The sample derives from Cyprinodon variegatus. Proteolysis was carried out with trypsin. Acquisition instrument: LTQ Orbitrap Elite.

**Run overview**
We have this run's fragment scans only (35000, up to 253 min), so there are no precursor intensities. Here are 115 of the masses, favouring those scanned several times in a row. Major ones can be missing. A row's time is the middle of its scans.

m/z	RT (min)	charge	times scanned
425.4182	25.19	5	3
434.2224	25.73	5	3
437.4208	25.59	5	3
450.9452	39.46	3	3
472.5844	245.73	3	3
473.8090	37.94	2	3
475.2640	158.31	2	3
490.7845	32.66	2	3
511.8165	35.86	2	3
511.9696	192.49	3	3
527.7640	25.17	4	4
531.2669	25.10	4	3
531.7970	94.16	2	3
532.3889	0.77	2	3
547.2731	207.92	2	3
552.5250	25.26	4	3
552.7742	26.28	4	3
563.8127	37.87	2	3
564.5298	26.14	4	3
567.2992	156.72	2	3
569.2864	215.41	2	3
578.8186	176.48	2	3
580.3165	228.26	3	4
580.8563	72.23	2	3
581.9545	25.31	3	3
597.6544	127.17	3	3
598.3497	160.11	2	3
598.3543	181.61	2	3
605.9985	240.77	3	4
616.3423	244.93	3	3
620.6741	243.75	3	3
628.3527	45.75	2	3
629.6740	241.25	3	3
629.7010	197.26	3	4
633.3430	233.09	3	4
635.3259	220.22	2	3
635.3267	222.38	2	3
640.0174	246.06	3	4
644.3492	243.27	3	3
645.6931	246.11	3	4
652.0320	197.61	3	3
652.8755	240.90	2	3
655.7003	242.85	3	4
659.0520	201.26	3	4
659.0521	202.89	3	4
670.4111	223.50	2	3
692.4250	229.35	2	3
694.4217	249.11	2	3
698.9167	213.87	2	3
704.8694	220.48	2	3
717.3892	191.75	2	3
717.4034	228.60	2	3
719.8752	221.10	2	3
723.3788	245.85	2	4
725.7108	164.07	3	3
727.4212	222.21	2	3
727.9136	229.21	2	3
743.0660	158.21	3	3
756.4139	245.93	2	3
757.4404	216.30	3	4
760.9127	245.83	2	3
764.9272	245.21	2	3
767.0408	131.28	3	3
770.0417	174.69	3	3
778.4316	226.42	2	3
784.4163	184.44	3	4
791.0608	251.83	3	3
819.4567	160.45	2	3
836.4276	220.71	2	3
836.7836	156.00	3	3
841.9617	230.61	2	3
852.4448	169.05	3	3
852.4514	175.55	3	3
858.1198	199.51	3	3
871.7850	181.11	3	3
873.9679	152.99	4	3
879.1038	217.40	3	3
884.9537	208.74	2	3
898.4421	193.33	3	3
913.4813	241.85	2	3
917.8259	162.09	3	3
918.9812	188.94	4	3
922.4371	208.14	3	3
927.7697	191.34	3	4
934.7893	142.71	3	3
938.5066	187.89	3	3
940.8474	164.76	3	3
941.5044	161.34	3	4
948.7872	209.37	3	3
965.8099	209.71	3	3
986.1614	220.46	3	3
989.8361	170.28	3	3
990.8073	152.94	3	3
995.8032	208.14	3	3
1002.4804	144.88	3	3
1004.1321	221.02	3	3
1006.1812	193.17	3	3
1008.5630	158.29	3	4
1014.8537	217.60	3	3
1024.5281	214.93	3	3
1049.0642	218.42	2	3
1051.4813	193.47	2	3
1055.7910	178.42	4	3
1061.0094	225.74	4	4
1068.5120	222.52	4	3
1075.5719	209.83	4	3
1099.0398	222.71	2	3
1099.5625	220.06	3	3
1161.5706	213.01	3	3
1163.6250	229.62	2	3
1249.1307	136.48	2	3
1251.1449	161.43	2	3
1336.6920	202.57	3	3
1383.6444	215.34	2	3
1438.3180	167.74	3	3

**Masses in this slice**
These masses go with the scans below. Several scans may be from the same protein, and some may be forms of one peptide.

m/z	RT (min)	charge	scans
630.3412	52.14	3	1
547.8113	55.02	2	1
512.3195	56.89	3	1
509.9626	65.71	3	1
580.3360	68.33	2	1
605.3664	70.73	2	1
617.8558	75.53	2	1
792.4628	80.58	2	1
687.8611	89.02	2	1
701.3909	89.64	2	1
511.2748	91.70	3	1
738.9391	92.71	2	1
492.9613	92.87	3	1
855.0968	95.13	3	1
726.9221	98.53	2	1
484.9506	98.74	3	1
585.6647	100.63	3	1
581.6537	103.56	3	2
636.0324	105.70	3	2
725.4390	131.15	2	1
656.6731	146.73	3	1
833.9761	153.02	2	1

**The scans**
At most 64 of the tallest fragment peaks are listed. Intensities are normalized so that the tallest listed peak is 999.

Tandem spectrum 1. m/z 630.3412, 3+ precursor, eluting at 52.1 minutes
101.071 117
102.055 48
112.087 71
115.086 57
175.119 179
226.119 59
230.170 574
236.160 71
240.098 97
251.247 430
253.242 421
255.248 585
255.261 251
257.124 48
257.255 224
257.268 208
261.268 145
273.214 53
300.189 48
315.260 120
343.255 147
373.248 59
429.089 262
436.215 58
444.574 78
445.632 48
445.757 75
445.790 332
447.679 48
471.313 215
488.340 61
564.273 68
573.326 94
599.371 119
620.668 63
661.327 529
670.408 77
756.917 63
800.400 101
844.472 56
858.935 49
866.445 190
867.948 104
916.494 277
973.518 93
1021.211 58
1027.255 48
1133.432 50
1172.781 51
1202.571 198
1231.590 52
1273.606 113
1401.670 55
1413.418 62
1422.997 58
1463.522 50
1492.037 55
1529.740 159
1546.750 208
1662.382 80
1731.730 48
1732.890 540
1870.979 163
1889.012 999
Leading candidate: [+229.1629]-IQQASSEVRPQSSSR
Reliability: 0.99
From: RRM domain-containing protein (A0A3Q2CLM0)
Peaks accounted for:
1889.012,prec
230.170,whole tag
661.327,y6
916.494,y8
471.313,b2
1546.750,y14
1202.571,y11-17
175.119,y1
1529.740,y14-17
343.255,b1
315.260,a1
599.371,b3
101.071,Q immonium
1273.606,y12-17
800.400,y7-17
973.518,b7
670.408,b4
112.087,R-17 immonium
564.273,y5
436.215,y4
844.472,b6
1401.670,y13-17
102.055,E immonium

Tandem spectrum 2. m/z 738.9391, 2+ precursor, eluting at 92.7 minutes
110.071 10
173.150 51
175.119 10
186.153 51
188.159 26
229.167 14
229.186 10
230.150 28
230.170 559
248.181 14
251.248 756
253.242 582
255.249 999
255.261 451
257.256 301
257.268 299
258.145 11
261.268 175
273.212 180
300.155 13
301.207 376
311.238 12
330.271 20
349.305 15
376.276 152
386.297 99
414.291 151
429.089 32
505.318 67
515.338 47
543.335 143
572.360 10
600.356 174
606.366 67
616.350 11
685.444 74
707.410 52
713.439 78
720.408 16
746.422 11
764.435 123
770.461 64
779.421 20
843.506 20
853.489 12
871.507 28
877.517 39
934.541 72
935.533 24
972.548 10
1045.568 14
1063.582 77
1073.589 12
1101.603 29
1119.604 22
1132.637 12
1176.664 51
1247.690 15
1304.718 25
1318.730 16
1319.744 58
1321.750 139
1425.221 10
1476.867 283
Leading candidate: [+229.1629]-AIEGLGTTEK[+229.1629]
Reliability: 0.99
From: Annexin (A0A3Q2CUX3)
Peaks accounted for:
230.170,whole tag
301.207,b1
1476.867,prec
273.212,a1
600.356,b4
376.276,y1
414.291,b2
543.335,b3
764.435,y5
386.297,a2
713.439,b5
1063.582,y8
685.444,a5
934.541,y7
606.366,y3
505.318,y2
770.461,b6
707.410,y4
1176.664,y9
515.338,a3
877.517,y6
1101.603,b9
871.507,b7
1045.568,y8-18
300.155,IEG internal
746.422,y5-18
572.360,a4
972.548,b8

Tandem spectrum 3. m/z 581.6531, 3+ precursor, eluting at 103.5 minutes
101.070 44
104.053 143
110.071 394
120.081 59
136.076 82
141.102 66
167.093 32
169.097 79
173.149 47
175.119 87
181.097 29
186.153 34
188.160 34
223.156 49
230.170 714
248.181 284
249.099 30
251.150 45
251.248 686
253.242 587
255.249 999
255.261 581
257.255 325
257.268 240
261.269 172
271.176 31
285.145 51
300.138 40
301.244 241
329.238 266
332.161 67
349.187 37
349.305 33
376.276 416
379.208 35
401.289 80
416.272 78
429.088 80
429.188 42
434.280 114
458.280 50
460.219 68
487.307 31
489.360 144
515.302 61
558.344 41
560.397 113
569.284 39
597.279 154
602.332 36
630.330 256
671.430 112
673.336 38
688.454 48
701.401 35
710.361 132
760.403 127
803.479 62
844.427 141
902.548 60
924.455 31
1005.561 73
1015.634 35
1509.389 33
Leading candidate: MPAYQHLVDQAIK[+229.1629]
Reliability: 0.98
From: Transaldolase (A0A3Q2DC91)
Peaks accounted for:
230.170,whole tag
376.276,y1
110.071,H immonium
489.360,y2
104.053,M immonium
560.397,y3
671.430,y4-17
136.076,Y immonium
803.479,y5
902.548,y6
688.454,y4
101.070,Q immonium
300.138,b3
1015.634,y7

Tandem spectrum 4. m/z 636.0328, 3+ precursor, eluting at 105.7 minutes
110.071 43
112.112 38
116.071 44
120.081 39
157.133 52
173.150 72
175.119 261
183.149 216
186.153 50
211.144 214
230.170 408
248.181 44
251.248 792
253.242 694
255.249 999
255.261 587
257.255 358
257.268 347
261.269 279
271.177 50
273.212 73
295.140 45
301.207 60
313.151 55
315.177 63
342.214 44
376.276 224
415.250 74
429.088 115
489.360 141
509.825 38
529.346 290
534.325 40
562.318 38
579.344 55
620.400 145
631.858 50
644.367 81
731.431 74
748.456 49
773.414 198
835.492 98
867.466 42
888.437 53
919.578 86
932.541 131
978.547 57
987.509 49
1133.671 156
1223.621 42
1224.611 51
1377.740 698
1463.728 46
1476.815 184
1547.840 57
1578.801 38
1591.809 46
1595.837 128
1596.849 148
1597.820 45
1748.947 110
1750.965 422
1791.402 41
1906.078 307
Leading candidate: [+229.1629]-ANFK[+229.1629]VDEDVAALR
Reliability: 0.99
From: Annexin (A0A3Q2CUX3)
Peaks accounted for:
1377.740,b8
230.170,whole tag
1906.078,prec
529.346,y5
175.119,y1
773.414,y7
1476.815,b9
1133.671,b6
919.578,b4
644.367,y6
415.250,b2
273.212,a1
301.207,b1
1547.840,b10
888.437,y8
271.177,y2-17
631.858,b7(2+)
987.509,y9
342.214,y3-17
534.325,a3
120.081,F immonium
509.825,b5(2+)
562.318,b3

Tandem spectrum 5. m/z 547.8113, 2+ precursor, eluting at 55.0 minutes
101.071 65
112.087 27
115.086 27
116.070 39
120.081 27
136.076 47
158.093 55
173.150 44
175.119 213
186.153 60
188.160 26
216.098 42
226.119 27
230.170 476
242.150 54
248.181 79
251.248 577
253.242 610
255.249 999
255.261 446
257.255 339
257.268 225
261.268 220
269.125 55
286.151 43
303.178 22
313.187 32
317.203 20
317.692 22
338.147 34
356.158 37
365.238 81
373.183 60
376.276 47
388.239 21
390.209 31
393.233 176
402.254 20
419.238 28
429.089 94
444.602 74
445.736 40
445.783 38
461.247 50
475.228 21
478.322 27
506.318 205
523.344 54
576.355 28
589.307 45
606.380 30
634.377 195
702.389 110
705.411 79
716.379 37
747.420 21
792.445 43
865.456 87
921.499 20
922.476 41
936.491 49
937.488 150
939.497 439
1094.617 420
Leading candidate: [+229.1629]-YLQASQR
Reliability: 0.99
From: Haloacid dehalogenase-like hydrolase domain-containing 5 (A0A3Q2CB50)
Peaks accounted for:
230.170,whole tag
1094.617,prec
175.119,y1
506.318,b2
634.377,b3
393.233,b1
702.389,y6
365.238,a1
705.411,b4
101.071,Q immonium
373.183,y3-17
158.093,y1-17
461.247,y4
136.076,Y immonium
589.307,y5
792.445,b5
286.151,y2-17
390.209,y3
606.380,a3
478.322,a2
112.087,R-17 immonium
303.178,y2

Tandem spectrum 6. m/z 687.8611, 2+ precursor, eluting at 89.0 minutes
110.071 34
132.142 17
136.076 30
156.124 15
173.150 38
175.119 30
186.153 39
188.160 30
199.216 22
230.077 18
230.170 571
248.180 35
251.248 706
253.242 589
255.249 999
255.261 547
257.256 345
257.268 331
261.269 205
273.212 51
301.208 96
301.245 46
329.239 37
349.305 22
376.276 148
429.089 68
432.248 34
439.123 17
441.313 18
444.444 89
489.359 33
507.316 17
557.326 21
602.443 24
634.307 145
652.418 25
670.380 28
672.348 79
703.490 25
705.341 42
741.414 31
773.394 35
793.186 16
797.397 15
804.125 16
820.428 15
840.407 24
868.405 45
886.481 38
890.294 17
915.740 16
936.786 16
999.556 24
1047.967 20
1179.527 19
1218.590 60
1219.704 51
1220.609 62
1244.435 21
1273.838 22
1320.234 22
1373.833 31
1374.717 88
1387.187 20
Leading candidate: [+229.1629]-AMSDAYMK[+229.1629]
Reliability: 0.90
From: Annexin (A0A3Q2CUX3)
Peaks accounted for:
230.170,whole tag
376.276,y1
634.307,b4
301.208,b1
1374.717,prec
273.212,a1
868.405,b6
705.341,b5
432.248,b2
741.414,y4
136.076,Y immonium
670.380,y3
840.407,a6
507.316,y2

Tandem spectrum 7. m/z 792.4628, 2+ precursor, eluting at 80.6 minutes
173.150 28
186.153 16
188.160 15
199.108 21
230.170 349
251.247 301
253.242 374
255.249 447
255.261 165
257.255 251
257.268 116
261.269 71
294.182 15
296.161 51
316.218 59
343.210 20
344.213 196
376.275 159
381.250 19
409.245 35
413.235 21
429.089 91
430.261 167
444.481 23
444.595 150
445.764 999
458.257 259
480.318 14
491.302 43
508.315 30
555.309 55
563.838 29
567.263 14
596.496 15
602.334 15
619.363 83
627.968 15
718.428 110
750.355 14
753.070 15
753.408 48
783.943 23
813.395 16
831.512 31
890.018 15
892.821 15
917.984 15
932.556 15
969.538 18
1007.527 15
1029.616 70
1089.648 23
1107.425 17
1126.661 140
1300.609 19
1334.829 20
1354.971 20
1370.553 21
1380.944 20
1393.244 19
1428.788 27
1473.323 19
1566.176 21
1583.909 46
Leading candidate: [+229.1629]-NNPPTIVQDK[+229.1629]
Reliability: 0.99
From: Target of myb1 like 2 membrane trafficking protein (A0A3Q2DHW0)
Peaks accounted for:
230.170,whole tag
458.257,b2
344.213,b1
430.261,a2
376.275,y1
1126.661,y8
718.428,y4
619.363,y3
1029.616,y7
316.218,a1
555.309,b3
296.161,PPT internal
753.408,b5
1583.909,prec
491.302,y2
409.245,PPTI internal
831.512,y5
508.315,PPTIV internal
563.838,y8(2+)
783.943,prec-17(2+)
602.334,y3-17
932.556,y6

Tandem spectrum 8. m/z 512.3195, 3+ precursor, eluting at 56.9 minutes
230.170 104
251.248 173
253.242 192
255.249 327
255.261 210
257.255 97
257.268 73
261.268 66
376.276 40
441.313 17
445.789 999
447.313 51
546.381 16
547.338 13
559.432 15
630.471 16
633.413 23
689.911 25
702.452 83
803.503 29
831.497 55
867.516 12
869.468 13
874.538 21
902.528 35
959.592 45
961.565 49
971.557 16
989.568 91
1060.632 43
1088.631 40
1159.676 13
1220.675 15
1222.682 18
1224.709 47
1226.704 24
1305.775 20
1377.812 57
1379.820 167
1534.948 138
Leading candidate: [+229.1629]-K[+229.1629]DEASVAK[+229.1629]
Reliability: 0.90
From: Farnesyl pyrophosphate synthase (A0A3Q2DIQ9)
Peaks accounted for:
1534.948,prec
230.170,whole tag
989.568,b5
702.452,b2
831.497,b3
447.313,y2
961.565,a5
376.276,y1
1088.631,b6
902.528,b4
803.503,a3
633.413,y4
874.538,a4
971.557,b5-18
546.381,y3
559.432,a1
1159.676,b7

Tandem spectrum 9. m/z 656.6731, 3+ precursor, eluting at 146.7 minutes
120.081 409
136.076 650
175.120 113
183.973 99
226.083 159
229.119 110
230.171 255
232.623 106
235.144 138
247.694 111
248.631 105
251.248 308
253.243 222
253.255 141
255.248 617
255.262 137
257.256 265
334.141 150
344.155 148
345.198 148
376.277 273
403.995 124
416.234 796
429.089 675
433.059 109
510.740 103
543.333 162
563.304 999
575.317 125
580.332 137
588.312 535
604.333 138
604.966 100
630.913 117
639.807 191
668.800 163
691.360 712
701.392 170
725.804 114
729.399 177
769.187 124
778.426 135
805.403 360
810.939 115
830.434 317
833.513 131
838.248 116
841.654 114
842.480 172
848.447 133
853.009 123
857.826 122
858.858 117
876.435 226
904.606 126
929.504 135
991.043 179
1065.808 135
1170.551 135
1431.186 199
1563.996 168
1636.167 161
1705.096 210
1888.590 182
Leading candidate: [+229.1629]-DAFQNAYVELGGLGER
Reliability: 0.99
From: Sodium/potassium-transporting ATPase subunit alpha (A0A3Q2FU86)
Peaks accounted for:
563.304,b3
416.234,b2
691.360,b4
136.076,Y immonium
588.312,y6
120.081,F immonium
805.403,b5
830.434,y8
230.171,whole tag
876.435,b6
701.392,y7
345.198,b1
344.155,y3-17
929.504,y9
848.447,a6
175.120,y1
229.119,VE internal

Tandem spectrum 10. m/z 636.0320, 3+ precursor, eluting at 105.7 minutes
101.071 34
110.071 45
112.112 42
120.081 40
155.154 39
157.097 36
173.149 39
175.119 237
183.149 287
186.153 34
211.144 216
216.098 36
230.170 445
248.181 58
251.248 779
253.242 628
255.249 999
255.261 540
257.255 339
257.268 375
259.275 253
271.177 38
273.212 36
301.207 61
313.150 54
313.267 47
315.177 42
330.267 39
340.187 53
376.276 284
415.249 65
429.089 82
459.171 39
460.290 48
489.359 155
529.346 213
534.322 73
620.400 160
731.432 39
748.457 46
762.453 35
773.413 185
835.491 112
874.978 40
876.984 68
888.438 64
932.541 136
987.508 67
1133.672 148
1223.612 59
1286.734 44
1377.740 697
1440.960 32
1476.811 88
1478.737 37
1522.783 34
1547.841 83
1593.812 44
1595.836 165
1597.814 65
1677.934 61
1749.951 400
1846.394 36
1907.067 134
Same precursor as scan 4 and at about the same time. Shared peaks include that scan's b8, b9, b10, y1, y5, y7, y8 and y9.
Leading candidate: [+229.1629]-ANFK[+229.1629]VDEDVAALR
Reliability: 0.99
From: Annexin (A0A3Q2CUX3)
Peaks accounted for:
1377.740,b8
230.170,whole tag
175.119,y1
529.346,y5
773.413,y7
1133.672,b6
1476.811,b9
1547.841,b10
534.322,a3
987.508,y9
415.249,b2
888.438,y8
301.207,b1
460.290,b4(2+)
120.081,F immonium
459.171,VDED internal
271.177,y2-17
273.212,a1

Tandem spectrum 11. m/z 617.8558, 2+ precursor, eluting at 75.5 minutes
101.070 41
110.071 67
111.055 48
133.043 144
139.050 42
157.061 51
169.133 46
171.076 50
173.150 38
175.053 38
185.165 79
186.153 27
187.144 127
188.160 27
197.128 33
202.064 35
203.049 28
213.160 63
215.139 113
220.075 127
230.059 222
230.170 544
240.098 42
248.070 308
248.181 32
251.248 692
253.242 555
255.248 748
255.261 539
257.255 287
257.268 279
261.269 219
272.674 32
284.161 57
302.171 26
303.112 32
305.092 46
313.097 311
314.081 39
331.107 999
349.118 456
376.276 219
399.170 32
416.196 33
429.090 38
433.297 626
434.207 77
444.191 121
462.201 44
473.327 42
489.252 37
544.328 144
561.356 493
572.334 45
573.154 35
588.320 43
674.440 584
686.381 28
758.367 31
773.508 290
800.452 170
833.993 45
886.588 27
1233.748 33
Leading candidate: C[+57.0215]STIVLQGK[+229.1629]
Reliability: 0.75
Competing matches: C[+57.0215]STIVIQGK[+229.1629] 0.25
I/L variants: identical fragment masses.
From: Sodium/potassium-transporting ATPase subunit alpha (A0A3Q2FU86)
Peaks accounted for under the best match:
331.107,b3-18
433.297,y2
674.440,y4
230.170,whole tag
561.356,y3
349.118,b3
248.070,b2
773.508,y5
230.059,b2-18
376.276,y1
544.328,y3-17
133.043,a1
187.144,TI-28 internal
220.075,a2
444.191,b4-18
215.139,TI internal
185.165,IV-28 internal
434.207,a4
213.160,IV internal
284.161,STI-18 internal
462.201,b4
101.070,Q immonium
197.128,TI-18 internal
886.588,y6
302.171,STI internal

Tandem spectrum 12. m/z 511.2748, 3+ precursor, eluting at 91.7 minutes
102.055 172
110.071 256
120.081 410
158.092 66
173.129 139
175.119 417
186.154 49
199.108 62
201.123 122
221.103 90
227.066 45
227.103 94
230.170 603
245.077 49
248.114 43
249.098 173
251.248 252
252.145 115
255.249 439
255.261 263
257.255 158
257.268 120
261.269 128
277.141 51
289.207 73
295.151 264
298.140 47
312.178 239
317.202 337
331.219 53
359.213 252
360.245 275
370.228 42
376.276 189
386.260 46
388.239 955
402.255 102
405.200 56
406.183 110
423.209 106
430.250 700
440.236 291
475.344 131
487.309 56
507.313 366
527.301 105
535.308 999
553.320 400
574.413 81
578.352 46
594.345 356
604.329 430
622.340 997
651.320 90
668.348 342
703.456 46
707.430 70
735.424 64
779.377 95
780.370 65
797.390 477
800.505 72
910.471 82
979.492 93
Leading candidate: [+229.1629]-SAFSIEDIQHR
Reliability: 0.99
From: 3-keto-steroid reductase/17-beta-hydroxysteroid dehydrogenase 7 (HSD17B7, A0A3Q2GEM3)
Peaks accounted for:
535.308,b3
622.340,b4
388.239,b2
230.170,whole tag
797.390,y6
604.329,b4-18
175.119,y1
120.081,F immonium
553.320,y4
507.313,a3
594.345,a4
668.348,y5
317.202,b1
440.236,y3
360.245,a2
295.151,y2-17
110.071,H immonium
312.178,y2
102.055,E immonium
173.129,SI-28 internal
201.123,SI internal
423.209,y3-17
779.377,y6-18
979.492,b7
651.320,y5-17
910.471,y7
289.207,a1
707.430,a5
158.092,y1-17
780.370,y6-17
735.424,b5
245.077,ED internal
227.066,ED-18 internal
370.228,b2-18
Likely also present: [+229.1629]-EAPPMEK[+229.1629]PEVVK[+229.1629], 4+, precursor 511.06. Ions: y1 376.276, b2 430.250, y2 475.344, b3 527.301, y3 574.413, y4 703.456, y5 800.505

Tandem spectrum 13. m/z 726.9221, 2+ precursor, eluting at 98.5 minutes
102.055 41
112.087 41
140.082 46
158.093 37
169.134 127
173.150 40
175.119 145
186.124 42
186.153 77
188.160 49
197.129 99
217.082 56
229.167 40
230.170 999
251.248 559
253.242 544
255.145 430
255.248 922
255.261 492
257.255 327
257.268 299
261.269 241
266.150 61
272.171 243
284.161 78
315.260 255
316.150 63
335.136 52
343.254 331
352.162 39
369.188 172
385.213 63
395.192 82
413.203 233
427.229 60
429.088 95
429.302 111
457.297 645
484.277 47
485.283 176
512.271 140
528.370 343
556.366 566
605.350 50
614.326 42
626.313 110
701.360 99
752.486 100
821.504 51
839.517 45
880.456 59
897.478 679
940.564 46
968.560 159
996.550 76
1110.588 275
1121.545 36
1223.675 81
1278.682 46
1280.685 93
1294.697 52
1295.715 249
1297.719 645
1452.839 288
Leading candidate: [+229.1629]-LNVPVSEVNPR
Reliability: 0.99
From: Sodium/potassium-transporting ATPase subunit alpha (A0A3Q2FU86)
Peaks accounted for:
230.170,whole tag
897.478,y8
457.297,b2
556.366,b3
255.145,y2-17
528.370,a3
343.254,b1
1452.839,prec
1110.588,y10
315.260,a1
272.171,y2
413.203,PVSE internal
485.283,y4
369.188,y3-17
968.560,b7
175.119,y1
512.271,PVSEV internal
429.302,a2
626.313,PVSEVN internal
752.486,b5
701.360,y6
284.161,PVS internal
996.550,y9
316.150,VSE internal
266.150,PVS-18 internal
880.456,y8-17
821.504,b6-18
940.564,a7
839.517,b6
614.326,y5
102.055,E immonium
112.087,R-17 immonium
158.093,y1-17

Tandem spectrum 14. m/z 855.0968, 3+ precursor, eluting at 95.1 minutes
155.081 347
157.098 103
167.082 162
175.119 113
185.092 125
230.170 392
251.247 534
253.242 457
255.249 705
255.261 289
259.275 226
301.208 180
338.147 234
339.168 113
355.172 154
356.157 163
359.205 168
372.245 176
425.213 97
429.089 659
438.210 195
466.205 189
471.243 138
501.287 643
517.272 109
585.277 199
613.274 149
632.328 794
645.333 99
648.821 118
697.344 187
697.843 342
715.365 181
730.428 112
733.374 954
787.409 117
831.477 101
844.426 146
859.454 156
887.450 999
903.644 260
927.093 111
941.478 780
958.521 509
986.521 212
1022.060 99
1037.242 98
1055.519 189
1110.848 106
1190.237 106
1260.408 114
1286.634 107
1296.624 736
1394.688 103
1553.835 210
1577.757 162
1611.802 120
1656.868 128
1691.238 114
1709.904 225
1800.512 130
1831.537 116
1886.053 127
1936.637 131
Leading candidate: [+229.1629]-AAEMTPGVPSPPGSNPGAAQGTPSR
Reliability: 0.99
From: Target of myb1 like 2 membrane trafficking protein (A0A3Q2DHW0)
Peaks accounted for:
887.450,b7
733.374,b5
632.328,b4
941.478,y10
1296.624,y14
501.287,b3
958.521,a8
230.170,whole tag
155.081,PG internal
986.521,b8
1055.519,y11
697.344,y15(2+)
715.365,b5-18
301.208,b1
372.245,b2
359.205,y3
356.157,PGSN internal
167.082,PS-18 internal
1577.757,y17
859.454,a7
844.426,y9
471.243,y10(2+)
185.092,PS internal
648.821,y14(2+)
787.409,y8
339.168,SPPG internal
175.119,y1
517.272,y5
157.098,GV internal
645.333,y6
425.213,PGAAQ internal

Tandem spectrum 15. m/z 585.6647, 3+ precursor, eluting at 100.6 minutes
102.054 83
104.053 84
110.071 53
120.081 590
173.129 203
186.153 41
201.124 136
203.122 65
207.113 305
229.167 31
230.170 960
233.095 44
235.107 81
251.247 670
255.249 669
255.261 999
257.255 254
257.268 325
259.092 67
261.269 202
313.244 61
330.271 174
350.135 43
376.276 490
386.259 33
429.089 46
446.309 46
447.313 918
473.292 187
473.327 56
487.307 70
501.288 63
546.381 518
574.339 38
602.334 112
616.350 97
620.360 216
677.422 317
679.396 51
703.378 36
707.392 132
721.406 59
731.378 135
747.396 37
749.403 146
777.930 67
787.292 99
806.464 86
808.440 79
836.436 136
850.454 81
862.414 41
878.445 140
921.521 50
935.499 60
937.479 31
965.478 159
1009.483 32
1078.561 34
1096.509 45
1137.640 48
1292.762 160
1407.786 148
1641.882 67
Leading candidate: LSFDK[+229.1629]EEMVAK[+229.1629]
Reliability: 0.99
From: Transaldolase (A0A3Q2DC91)
Peaks accounted for:
230.170,whole tag
447.313,y2
120.081,F immonium
546.381,y3
376.276,y1
677.422,y4
620.360,FDK[+229.1629] internal
173.129,a2
1292.762,y7
1407.786,y8
749.403,FDK[+229.1629]E internal
201.124,b2
731.378,DK[+229.1629]EE internal
707.392,SFDK[+229.1629] internal
602.334,DK[+229.1629]E internal
616.350,K[+229.1629]EE internal
806.464,y5
104.053,M immonium
102.054,E immonium
777.930,y9(2+)
1641.882,y10
935.499,y6
350.135,SFD internal
1078.561,b7

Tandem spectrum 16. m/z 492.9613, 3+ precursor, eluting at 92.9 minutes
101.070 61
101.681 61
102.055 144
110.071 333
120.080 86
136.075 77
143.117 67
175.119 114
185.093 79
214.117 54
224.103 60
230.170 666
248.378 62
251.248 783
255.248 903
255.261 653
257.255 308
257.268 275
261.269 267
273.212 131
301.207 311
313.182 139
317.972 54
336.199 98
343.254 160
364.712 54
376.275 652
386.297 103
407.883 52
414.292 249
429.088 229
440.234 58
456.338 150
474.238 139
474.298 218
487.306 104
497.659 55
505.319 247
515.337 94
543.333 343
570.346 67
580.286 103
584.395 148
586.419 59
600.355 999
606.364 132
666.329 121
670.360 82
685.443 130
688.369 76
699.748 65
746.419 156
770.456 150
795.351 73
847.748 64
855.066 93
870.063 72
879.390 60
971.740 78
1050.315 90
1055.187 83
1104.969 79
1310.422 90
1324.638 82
Same neutral mass as scan 2, at another charge and at about the same time. The peaks in common include that scan's b1, b2, b3, b4, b6, y1, y2 and y3.
Leading candidate: [+229.1629]-AIEGLGTTEK[+229.1629]
Reliability: 0.99
From: Annexin (A0A3Q2CUX3)
Peaks accounted for:
600.355,b4
230.170,whole tag
376.275,y1
543.333,b3
301.207,b1
414.292,b2
505.319,y2
746.419,y5-18
770.456,b6
102.055,E immonium
606.364,y3
273.212,a1
487.306,y2-18
386.297,a2
515.337,a3

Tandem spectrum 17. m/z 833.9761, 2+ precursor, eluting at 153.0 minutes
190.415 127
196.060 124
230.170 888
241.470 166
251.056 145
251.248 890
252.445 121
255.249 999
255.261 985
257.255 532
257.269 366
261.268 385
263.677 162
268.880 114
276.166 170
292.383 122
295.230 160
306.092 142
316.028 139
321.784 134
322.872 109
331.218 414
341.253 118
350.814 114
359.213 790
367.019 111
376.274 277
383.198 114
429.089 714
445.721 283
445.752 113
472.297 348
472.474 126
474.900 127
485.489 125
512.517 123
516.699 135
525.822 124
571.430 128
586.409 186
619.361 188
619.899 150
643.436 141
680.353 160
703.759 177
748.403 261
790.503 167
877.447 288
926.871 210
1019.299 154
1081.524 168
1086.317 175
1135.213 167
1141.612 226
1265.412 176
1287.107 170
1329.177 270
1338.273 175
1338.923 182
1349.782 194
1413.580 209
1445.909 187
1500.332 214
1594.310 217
Leading candidate: [+229.1629]-ELFEEFGPIK[+229.1629]
Reliability: 0.99
From: RRM domain-containing protein (A0A3Q2CLM0)
Peaks accounted for:
230.170,whole tag
359.213,b1
331.218,a1
472.297,b2
877.447,b5
376.274,y1
748.403,b4
619.361,b3
586.409,y3
1081.524,b7
790.503,y5
643.436,y4

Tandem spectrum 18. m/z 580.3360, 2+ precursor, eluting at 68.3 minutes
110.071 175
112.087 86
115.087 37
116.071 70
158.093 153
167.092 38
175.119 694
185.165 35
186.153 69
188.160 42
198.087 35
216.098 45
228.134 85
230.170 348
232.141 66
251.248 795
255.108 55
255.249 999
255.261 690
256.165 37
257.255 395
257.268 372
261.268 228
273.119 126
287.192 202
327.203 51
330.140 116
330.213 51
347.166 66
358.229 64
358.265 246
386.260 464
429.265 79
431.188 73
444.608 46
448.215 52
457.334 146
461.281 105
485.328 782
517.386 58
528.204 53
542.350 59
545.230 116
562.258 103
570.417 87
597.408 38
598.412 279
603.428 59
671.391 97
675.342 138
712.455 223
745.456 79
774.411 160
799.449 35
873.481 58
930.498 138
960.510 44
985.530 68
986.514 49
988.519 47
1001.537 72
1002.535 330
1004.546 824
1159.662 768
Leading candidate: [+229.1629]-GVVINTGDR
Reliability: 0.99
From: Sodium/potassium-transporting ATPase subunit alpha (A0A3Q2FU86)
Peaks accounted for:
485.328,b3
1159.662,prec
175.119,y1
386.260,b2
230.170,whole tag
598.412,b4
358.265,a2
712.455,b5
287.192,b1
774.411,y7
158.093,y1-17
457.334,a3
675.342,y6
273.119,y2-17
330.140,y3-17
545.230,y5-17
562.258,y5
570.417,a4
112.087,R-17 immonium
431.188,y4-17
347.166,y3
873.481,y8
448.215,y4
327.203,VIN internal
216.098,y4-17(2+)

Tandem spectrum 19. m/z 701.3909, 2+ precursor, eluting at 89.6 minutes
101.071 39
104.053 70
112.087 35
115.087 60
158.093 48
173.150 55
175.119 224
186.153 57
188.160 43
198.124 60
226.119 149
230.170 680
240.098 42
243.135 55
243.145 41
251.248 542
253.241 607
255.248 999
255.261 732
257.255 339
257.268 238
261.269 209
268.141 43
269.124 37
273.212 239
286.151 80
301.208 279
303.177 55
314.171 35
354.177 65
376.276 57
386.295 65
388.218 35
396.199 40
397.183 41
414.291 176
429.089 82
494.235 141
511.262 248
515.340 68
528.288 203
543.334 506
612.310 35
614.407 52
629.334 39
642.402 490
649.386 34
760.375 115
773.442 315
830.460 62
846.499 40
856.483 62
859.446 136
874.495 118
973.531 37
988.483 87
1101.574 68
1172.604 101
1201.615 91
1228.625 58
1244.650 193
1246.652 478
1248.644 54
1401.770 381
Leading candidate: [+229.1629]-ALEVMTPQQR
Reliability: 0.99
From: Farnesyl pyrophosphate synthase (A0A3Q2DIQ9)
Peaks accounted for:
230.170,whole tag
543.334,b3
642.402,b4
1401.770,prec
773.442,b5
301.208,b1
511.262,y4-17
273.212,a1
175.119,y1
528.288,y4
414.291,b2
859.446,y7
874.495,b6
760.375,y6
988.483,y8
286.151,y2-17
104.053,M immonium
1101.574,y9
515.340,a3
386.295,a2
354.177,PQQ internal
856.483,b6-18
303.177,y2
614.407,a4
158.093,y1-17
846.499,a6
101.071,Q immonium
629.334,y5
612.310,y5-17
112.087,R-17 immonium

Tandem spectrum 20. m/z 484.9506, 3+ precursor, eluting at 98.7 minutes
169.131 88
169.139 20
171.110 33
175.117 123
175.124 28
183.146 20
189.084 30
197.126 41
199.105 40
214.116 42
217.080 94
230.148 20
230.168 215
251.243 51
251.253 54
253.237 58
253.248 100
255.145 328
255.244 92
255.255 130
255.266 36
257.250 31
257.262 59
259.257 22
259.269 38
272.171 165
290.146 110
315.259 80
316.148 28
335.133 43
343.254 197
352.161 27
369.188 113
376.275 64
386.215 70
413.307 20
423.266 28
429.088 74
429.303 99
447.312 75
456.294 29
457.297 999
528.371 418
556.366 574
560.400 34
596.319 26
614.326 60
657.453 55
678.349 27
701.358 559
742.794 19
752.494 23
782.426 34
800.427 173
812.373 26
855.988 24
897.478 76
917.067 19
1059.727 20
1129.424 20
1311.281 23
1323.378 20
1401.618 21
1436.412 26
The same neutral mass as scan 13, in a different charge state and at about the same time. Recurring here: that scan's b2, b3, b5, y1, y2, y5, y6 and y8.
Leading candidate: [+229.1629]-LNVPVSEVNPR
Reliability: 0.99
From: Sodium/potassium-transporting ATPase subunit alpha (A0A3Q2FU86)
Peaks accounted for:
457.297,b2
556.366,b3
701.358,y6
528.371,a3
255.145,y2-17
343.254,b1
800.427,y7
272.171,y2
175.117,y1
369.188,y3-17
429.303,a2
315.259,a1
897.478,y8
386.215,y3
614.326,y5
316.148,VSE internal
596.319,y5-18
752.494,b5

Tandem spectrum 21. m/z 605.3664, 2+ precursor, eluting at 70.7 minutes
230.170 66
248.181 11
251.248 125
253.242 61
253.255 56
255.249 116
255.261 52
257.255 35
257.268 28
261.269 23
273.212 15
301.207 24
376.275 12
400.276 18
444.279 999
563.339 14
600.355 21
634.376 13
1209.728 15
Leading candidate: [+229.1629]-AVYAAEK[+229.1629]
Reliability: 0.90
From: Cysteine and glycine-rich protein 1 (A0A3Q2CFH1)
Peaks accounted for:
230.170,whole tag
301.207,b1
400.276,b2
1209.728,prec
273.212,a1
563.339,b3
634.376,b4
376.275,y1

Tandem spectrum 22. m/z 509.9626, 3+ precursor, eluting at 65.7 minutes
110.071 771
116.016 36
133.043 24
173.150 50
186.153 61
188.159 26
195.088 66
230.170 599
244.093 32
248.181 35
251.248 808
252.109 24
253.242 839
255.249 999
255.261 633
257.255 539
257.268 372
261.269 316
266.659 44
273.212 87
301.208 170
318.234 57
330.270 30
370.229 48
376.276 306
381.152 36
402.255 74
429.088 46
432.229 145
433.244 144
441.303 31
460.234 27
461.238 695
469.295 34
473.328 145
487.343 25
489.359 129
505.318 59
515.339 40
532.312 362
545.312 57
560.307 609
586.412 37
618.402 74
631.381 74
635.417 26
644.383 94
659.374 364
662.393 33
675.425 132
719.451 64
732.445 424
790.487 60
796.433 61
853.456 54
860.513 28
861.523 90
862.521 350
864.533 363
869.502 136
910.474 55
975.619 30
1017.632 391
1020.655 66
Leading candidate: [+229.1629]-AC[+57.0215]VVHGGELK[+229.1629]
Reliability: 0.99
From: Sodium/potassium-transporting ATPase subunit alpha (A0A3Q2FU86)
Peaks accounted for:
110.071,H immonium
461.238,b2
560.307,b3
230.170,whole tag
732.445,y5
659.374,b4
532.312,a3
376.276,y1
301.208,b1
433.244,a2
869.502,y6
675.425,y4
489.359,y2
273.212,a1
631.381,a4
618.402,y3
796.433,b5
910.474,b7
853.456,b6
381.152,HGGE internal
244.093,GGE internal
252.109,HGG internal
133.043,C(cam) immonium

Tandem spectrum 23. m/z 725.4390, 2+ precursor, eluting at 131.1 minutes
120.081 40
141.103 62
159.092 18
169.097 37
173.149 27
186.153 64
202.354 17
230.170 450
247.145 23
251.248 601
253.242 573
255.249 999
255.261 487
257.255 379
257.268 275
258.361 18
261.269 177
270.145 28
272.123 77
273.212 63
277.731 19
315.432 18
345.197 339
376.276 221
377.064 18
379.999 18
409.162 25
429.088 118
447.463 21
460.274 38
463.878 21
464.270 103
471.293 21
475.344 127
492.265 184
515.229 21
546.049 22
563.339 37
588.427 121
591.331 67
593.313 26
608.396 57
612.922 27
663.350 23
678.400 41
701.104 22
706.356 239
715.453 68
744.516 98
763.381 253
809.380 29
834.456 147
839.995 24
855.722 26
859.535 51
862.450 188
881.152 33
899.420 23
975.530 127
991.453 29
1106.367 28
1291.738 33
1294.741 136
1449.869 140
Leading candidate: [+229.1629]-DFVDGVLVK[+229.1629]
Reliability: 0.99
From: Target of myb1 like 2 membrane trafficking protein (A0A3Q2DHW0)
Peaks accounted for:
230.170,whole tag
345.197,b1
763.381,b5
706.356,b4
376.276,y1
862.450,b6
492.265,b2
834.456,a6
1449.869,prec
975.530,b7
475.344,y2
588.427,y3
464.270,a2
744.516,y5
272.123,VDG internal
591.331,b3
120.081,F immonium
563.339,a3
471.293,y7-17(2+)

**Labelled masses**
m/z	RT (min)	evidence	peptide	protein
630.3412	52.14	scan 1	[+229.1629]-IQQASSEVRPQSSSR	RRM domain-containing protein (A0A3Q2CLM0)
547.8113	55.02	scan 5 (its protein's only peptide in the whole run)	[+229.1629]-YLQASQR	Haloacid dehalogenase-like hydrolase domain-containing 5 (A0A3Q2CB50) (rests on one peptide)
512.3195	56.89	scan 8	[+229.1629]-K[+229.1629]DEASVAK[+229.1629]	Farnesyl pyrophosphate synthase (A0A3Q2DIQ9)
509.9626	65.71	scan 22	[+229.1629]-AC[+57.0215]VVHGGELK[+229.1629]	Sodium/potassium-transporting ATPase subunit alpha (A0A3Q2FU86)
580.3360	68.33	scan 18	[+229.1629]-GVVINTGDR	Sodium/potassium-transporting ATPase subunit alpha (A0A3Q2FU86)
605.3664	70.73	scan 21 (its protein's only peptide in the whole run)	[+229.1629]-AVYAAEK[+229.1629]	Cysteine and glycine-rich protein 1 (A0A3Q2CFH1) (rests on one peptide)
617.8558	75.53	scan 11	C[+57.0215]STIVLQGK[+229.1629] (I or L uncertain)	Sodium/potassium-transporting ATPase subunit alpha (A0A3Q2FU86)
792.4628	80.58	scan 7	[+229.1629]-NNPPTIVQDK[+229.1629]	Target of myb1 like 2 membrane trafficking protein (A0A3Q2DHW0)
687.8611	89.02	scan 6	[+229.1629]-AMSDAYMK[+229.1629]	Annexin (A0A3Q2CUX3)
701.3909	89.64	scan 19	[+229.1629]-ALEVMTPQQR	Farnesyl pyrophosphate synthase (A0A3Q2DIQ9)
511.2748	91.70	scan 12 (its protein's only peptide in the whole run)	[+229.1629]-SAFSIEDIQHR	HSD17B7 (rests on one peptide)
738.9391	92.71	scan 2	[+229.1629]-AIEGLGTTEK[+229.1629]	Annexin (A0A3Q2CUX3)
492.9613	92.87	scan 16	[+229.1629]-AIEGLGTTEK[+229.1629]	Annexin (A0A3Q2CUX3)
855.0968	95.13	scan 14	[+229.1629]-AAEMTPGVPSPPGSNPGAAQGTPSR	Target of myb1 like 2 membrane trafficking protein (A0A3Q2DHW0)
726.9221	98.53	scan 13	[+229.1629]-LNVPVSEVNPR	Sodium/potassium-transporting ATPase subunit alpha (A0A3Q2FU86)
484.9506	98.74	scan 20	[+229.1629]-LNVPVSEVNPR	Sodium/potassium-transporting ATPase subunit alpha (A0A3Q2FU86)
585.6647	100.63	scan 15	LSFDK[+229.1629]EEMVAK[+229.1629]	Transaldolase (A0A3Q2DC91)
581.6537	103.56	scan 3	MPAYQHLVDQAIK[+229.1629]	Transaldolase (A0A3Q2DC91)
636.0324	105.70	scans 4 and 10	[+229.1629]-ANFK[+229.1629]VDEDVAALR	Annexin (A0A3Q2CUX3)
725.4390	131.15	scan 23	[+229.1629]-DFVDGVLVK[+229.1629]	Target of myb1 like 2 membrane trafficking protein (A0A3Q2DHW0)
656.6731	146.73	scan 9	[+229.1629]-DAFQNAYVELGGLGER	Sodium/potassium-transporting ATPase subunit alpha (A0A3Q2FU86)
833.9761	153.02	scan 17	[+229.1629]-ELFEEFGPIK[+229.1629]	RRM domain-containing protein (A0A3Q2CLM0)

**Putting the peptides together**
- Scans 1 and 17: 2 peptides of RRM domain-containing protein (A0A3Q2CLM0). These scans cover residues 117-126 and 171-185 of its 242 residues.
- Scans 2, 4, 6, 10 and 16: 3 peptides of Annexin (A0A3Q2CUX3). These scans cover residues 33-45, 47-56 and 144-151 of its 340 residues.
- Scans 3 and 15: 2 peptides of Transaldolase (A0A3Q2DC91). These scans cover residues 56-68 and 112-122 of its 375 residues.
- Scans 7, 14 and 23: 3 peptides of Target of myb1 like 2 membrane trafficking protein (A0A3Q2DHW0). These scans cover residues 93-101, 107-116 and 397-421 of its 434 residues.
- Scans 8 and 19: 2 peptides of Farnesyl pyrophosphate synthase (A0A3Q2DIQ9). These scans cover residues 288-297 and 307-314 of its 367 residues.
- Scans 9, 11, 13, 18, 20 and 22: 5 peptides of Sodium/potassium-transporting ATPase subunit alpha (A0A3Q2FU86). These scans cover residues 161-169, 423-431, 441-456, 553-563 and 567-576 of its 928 residues.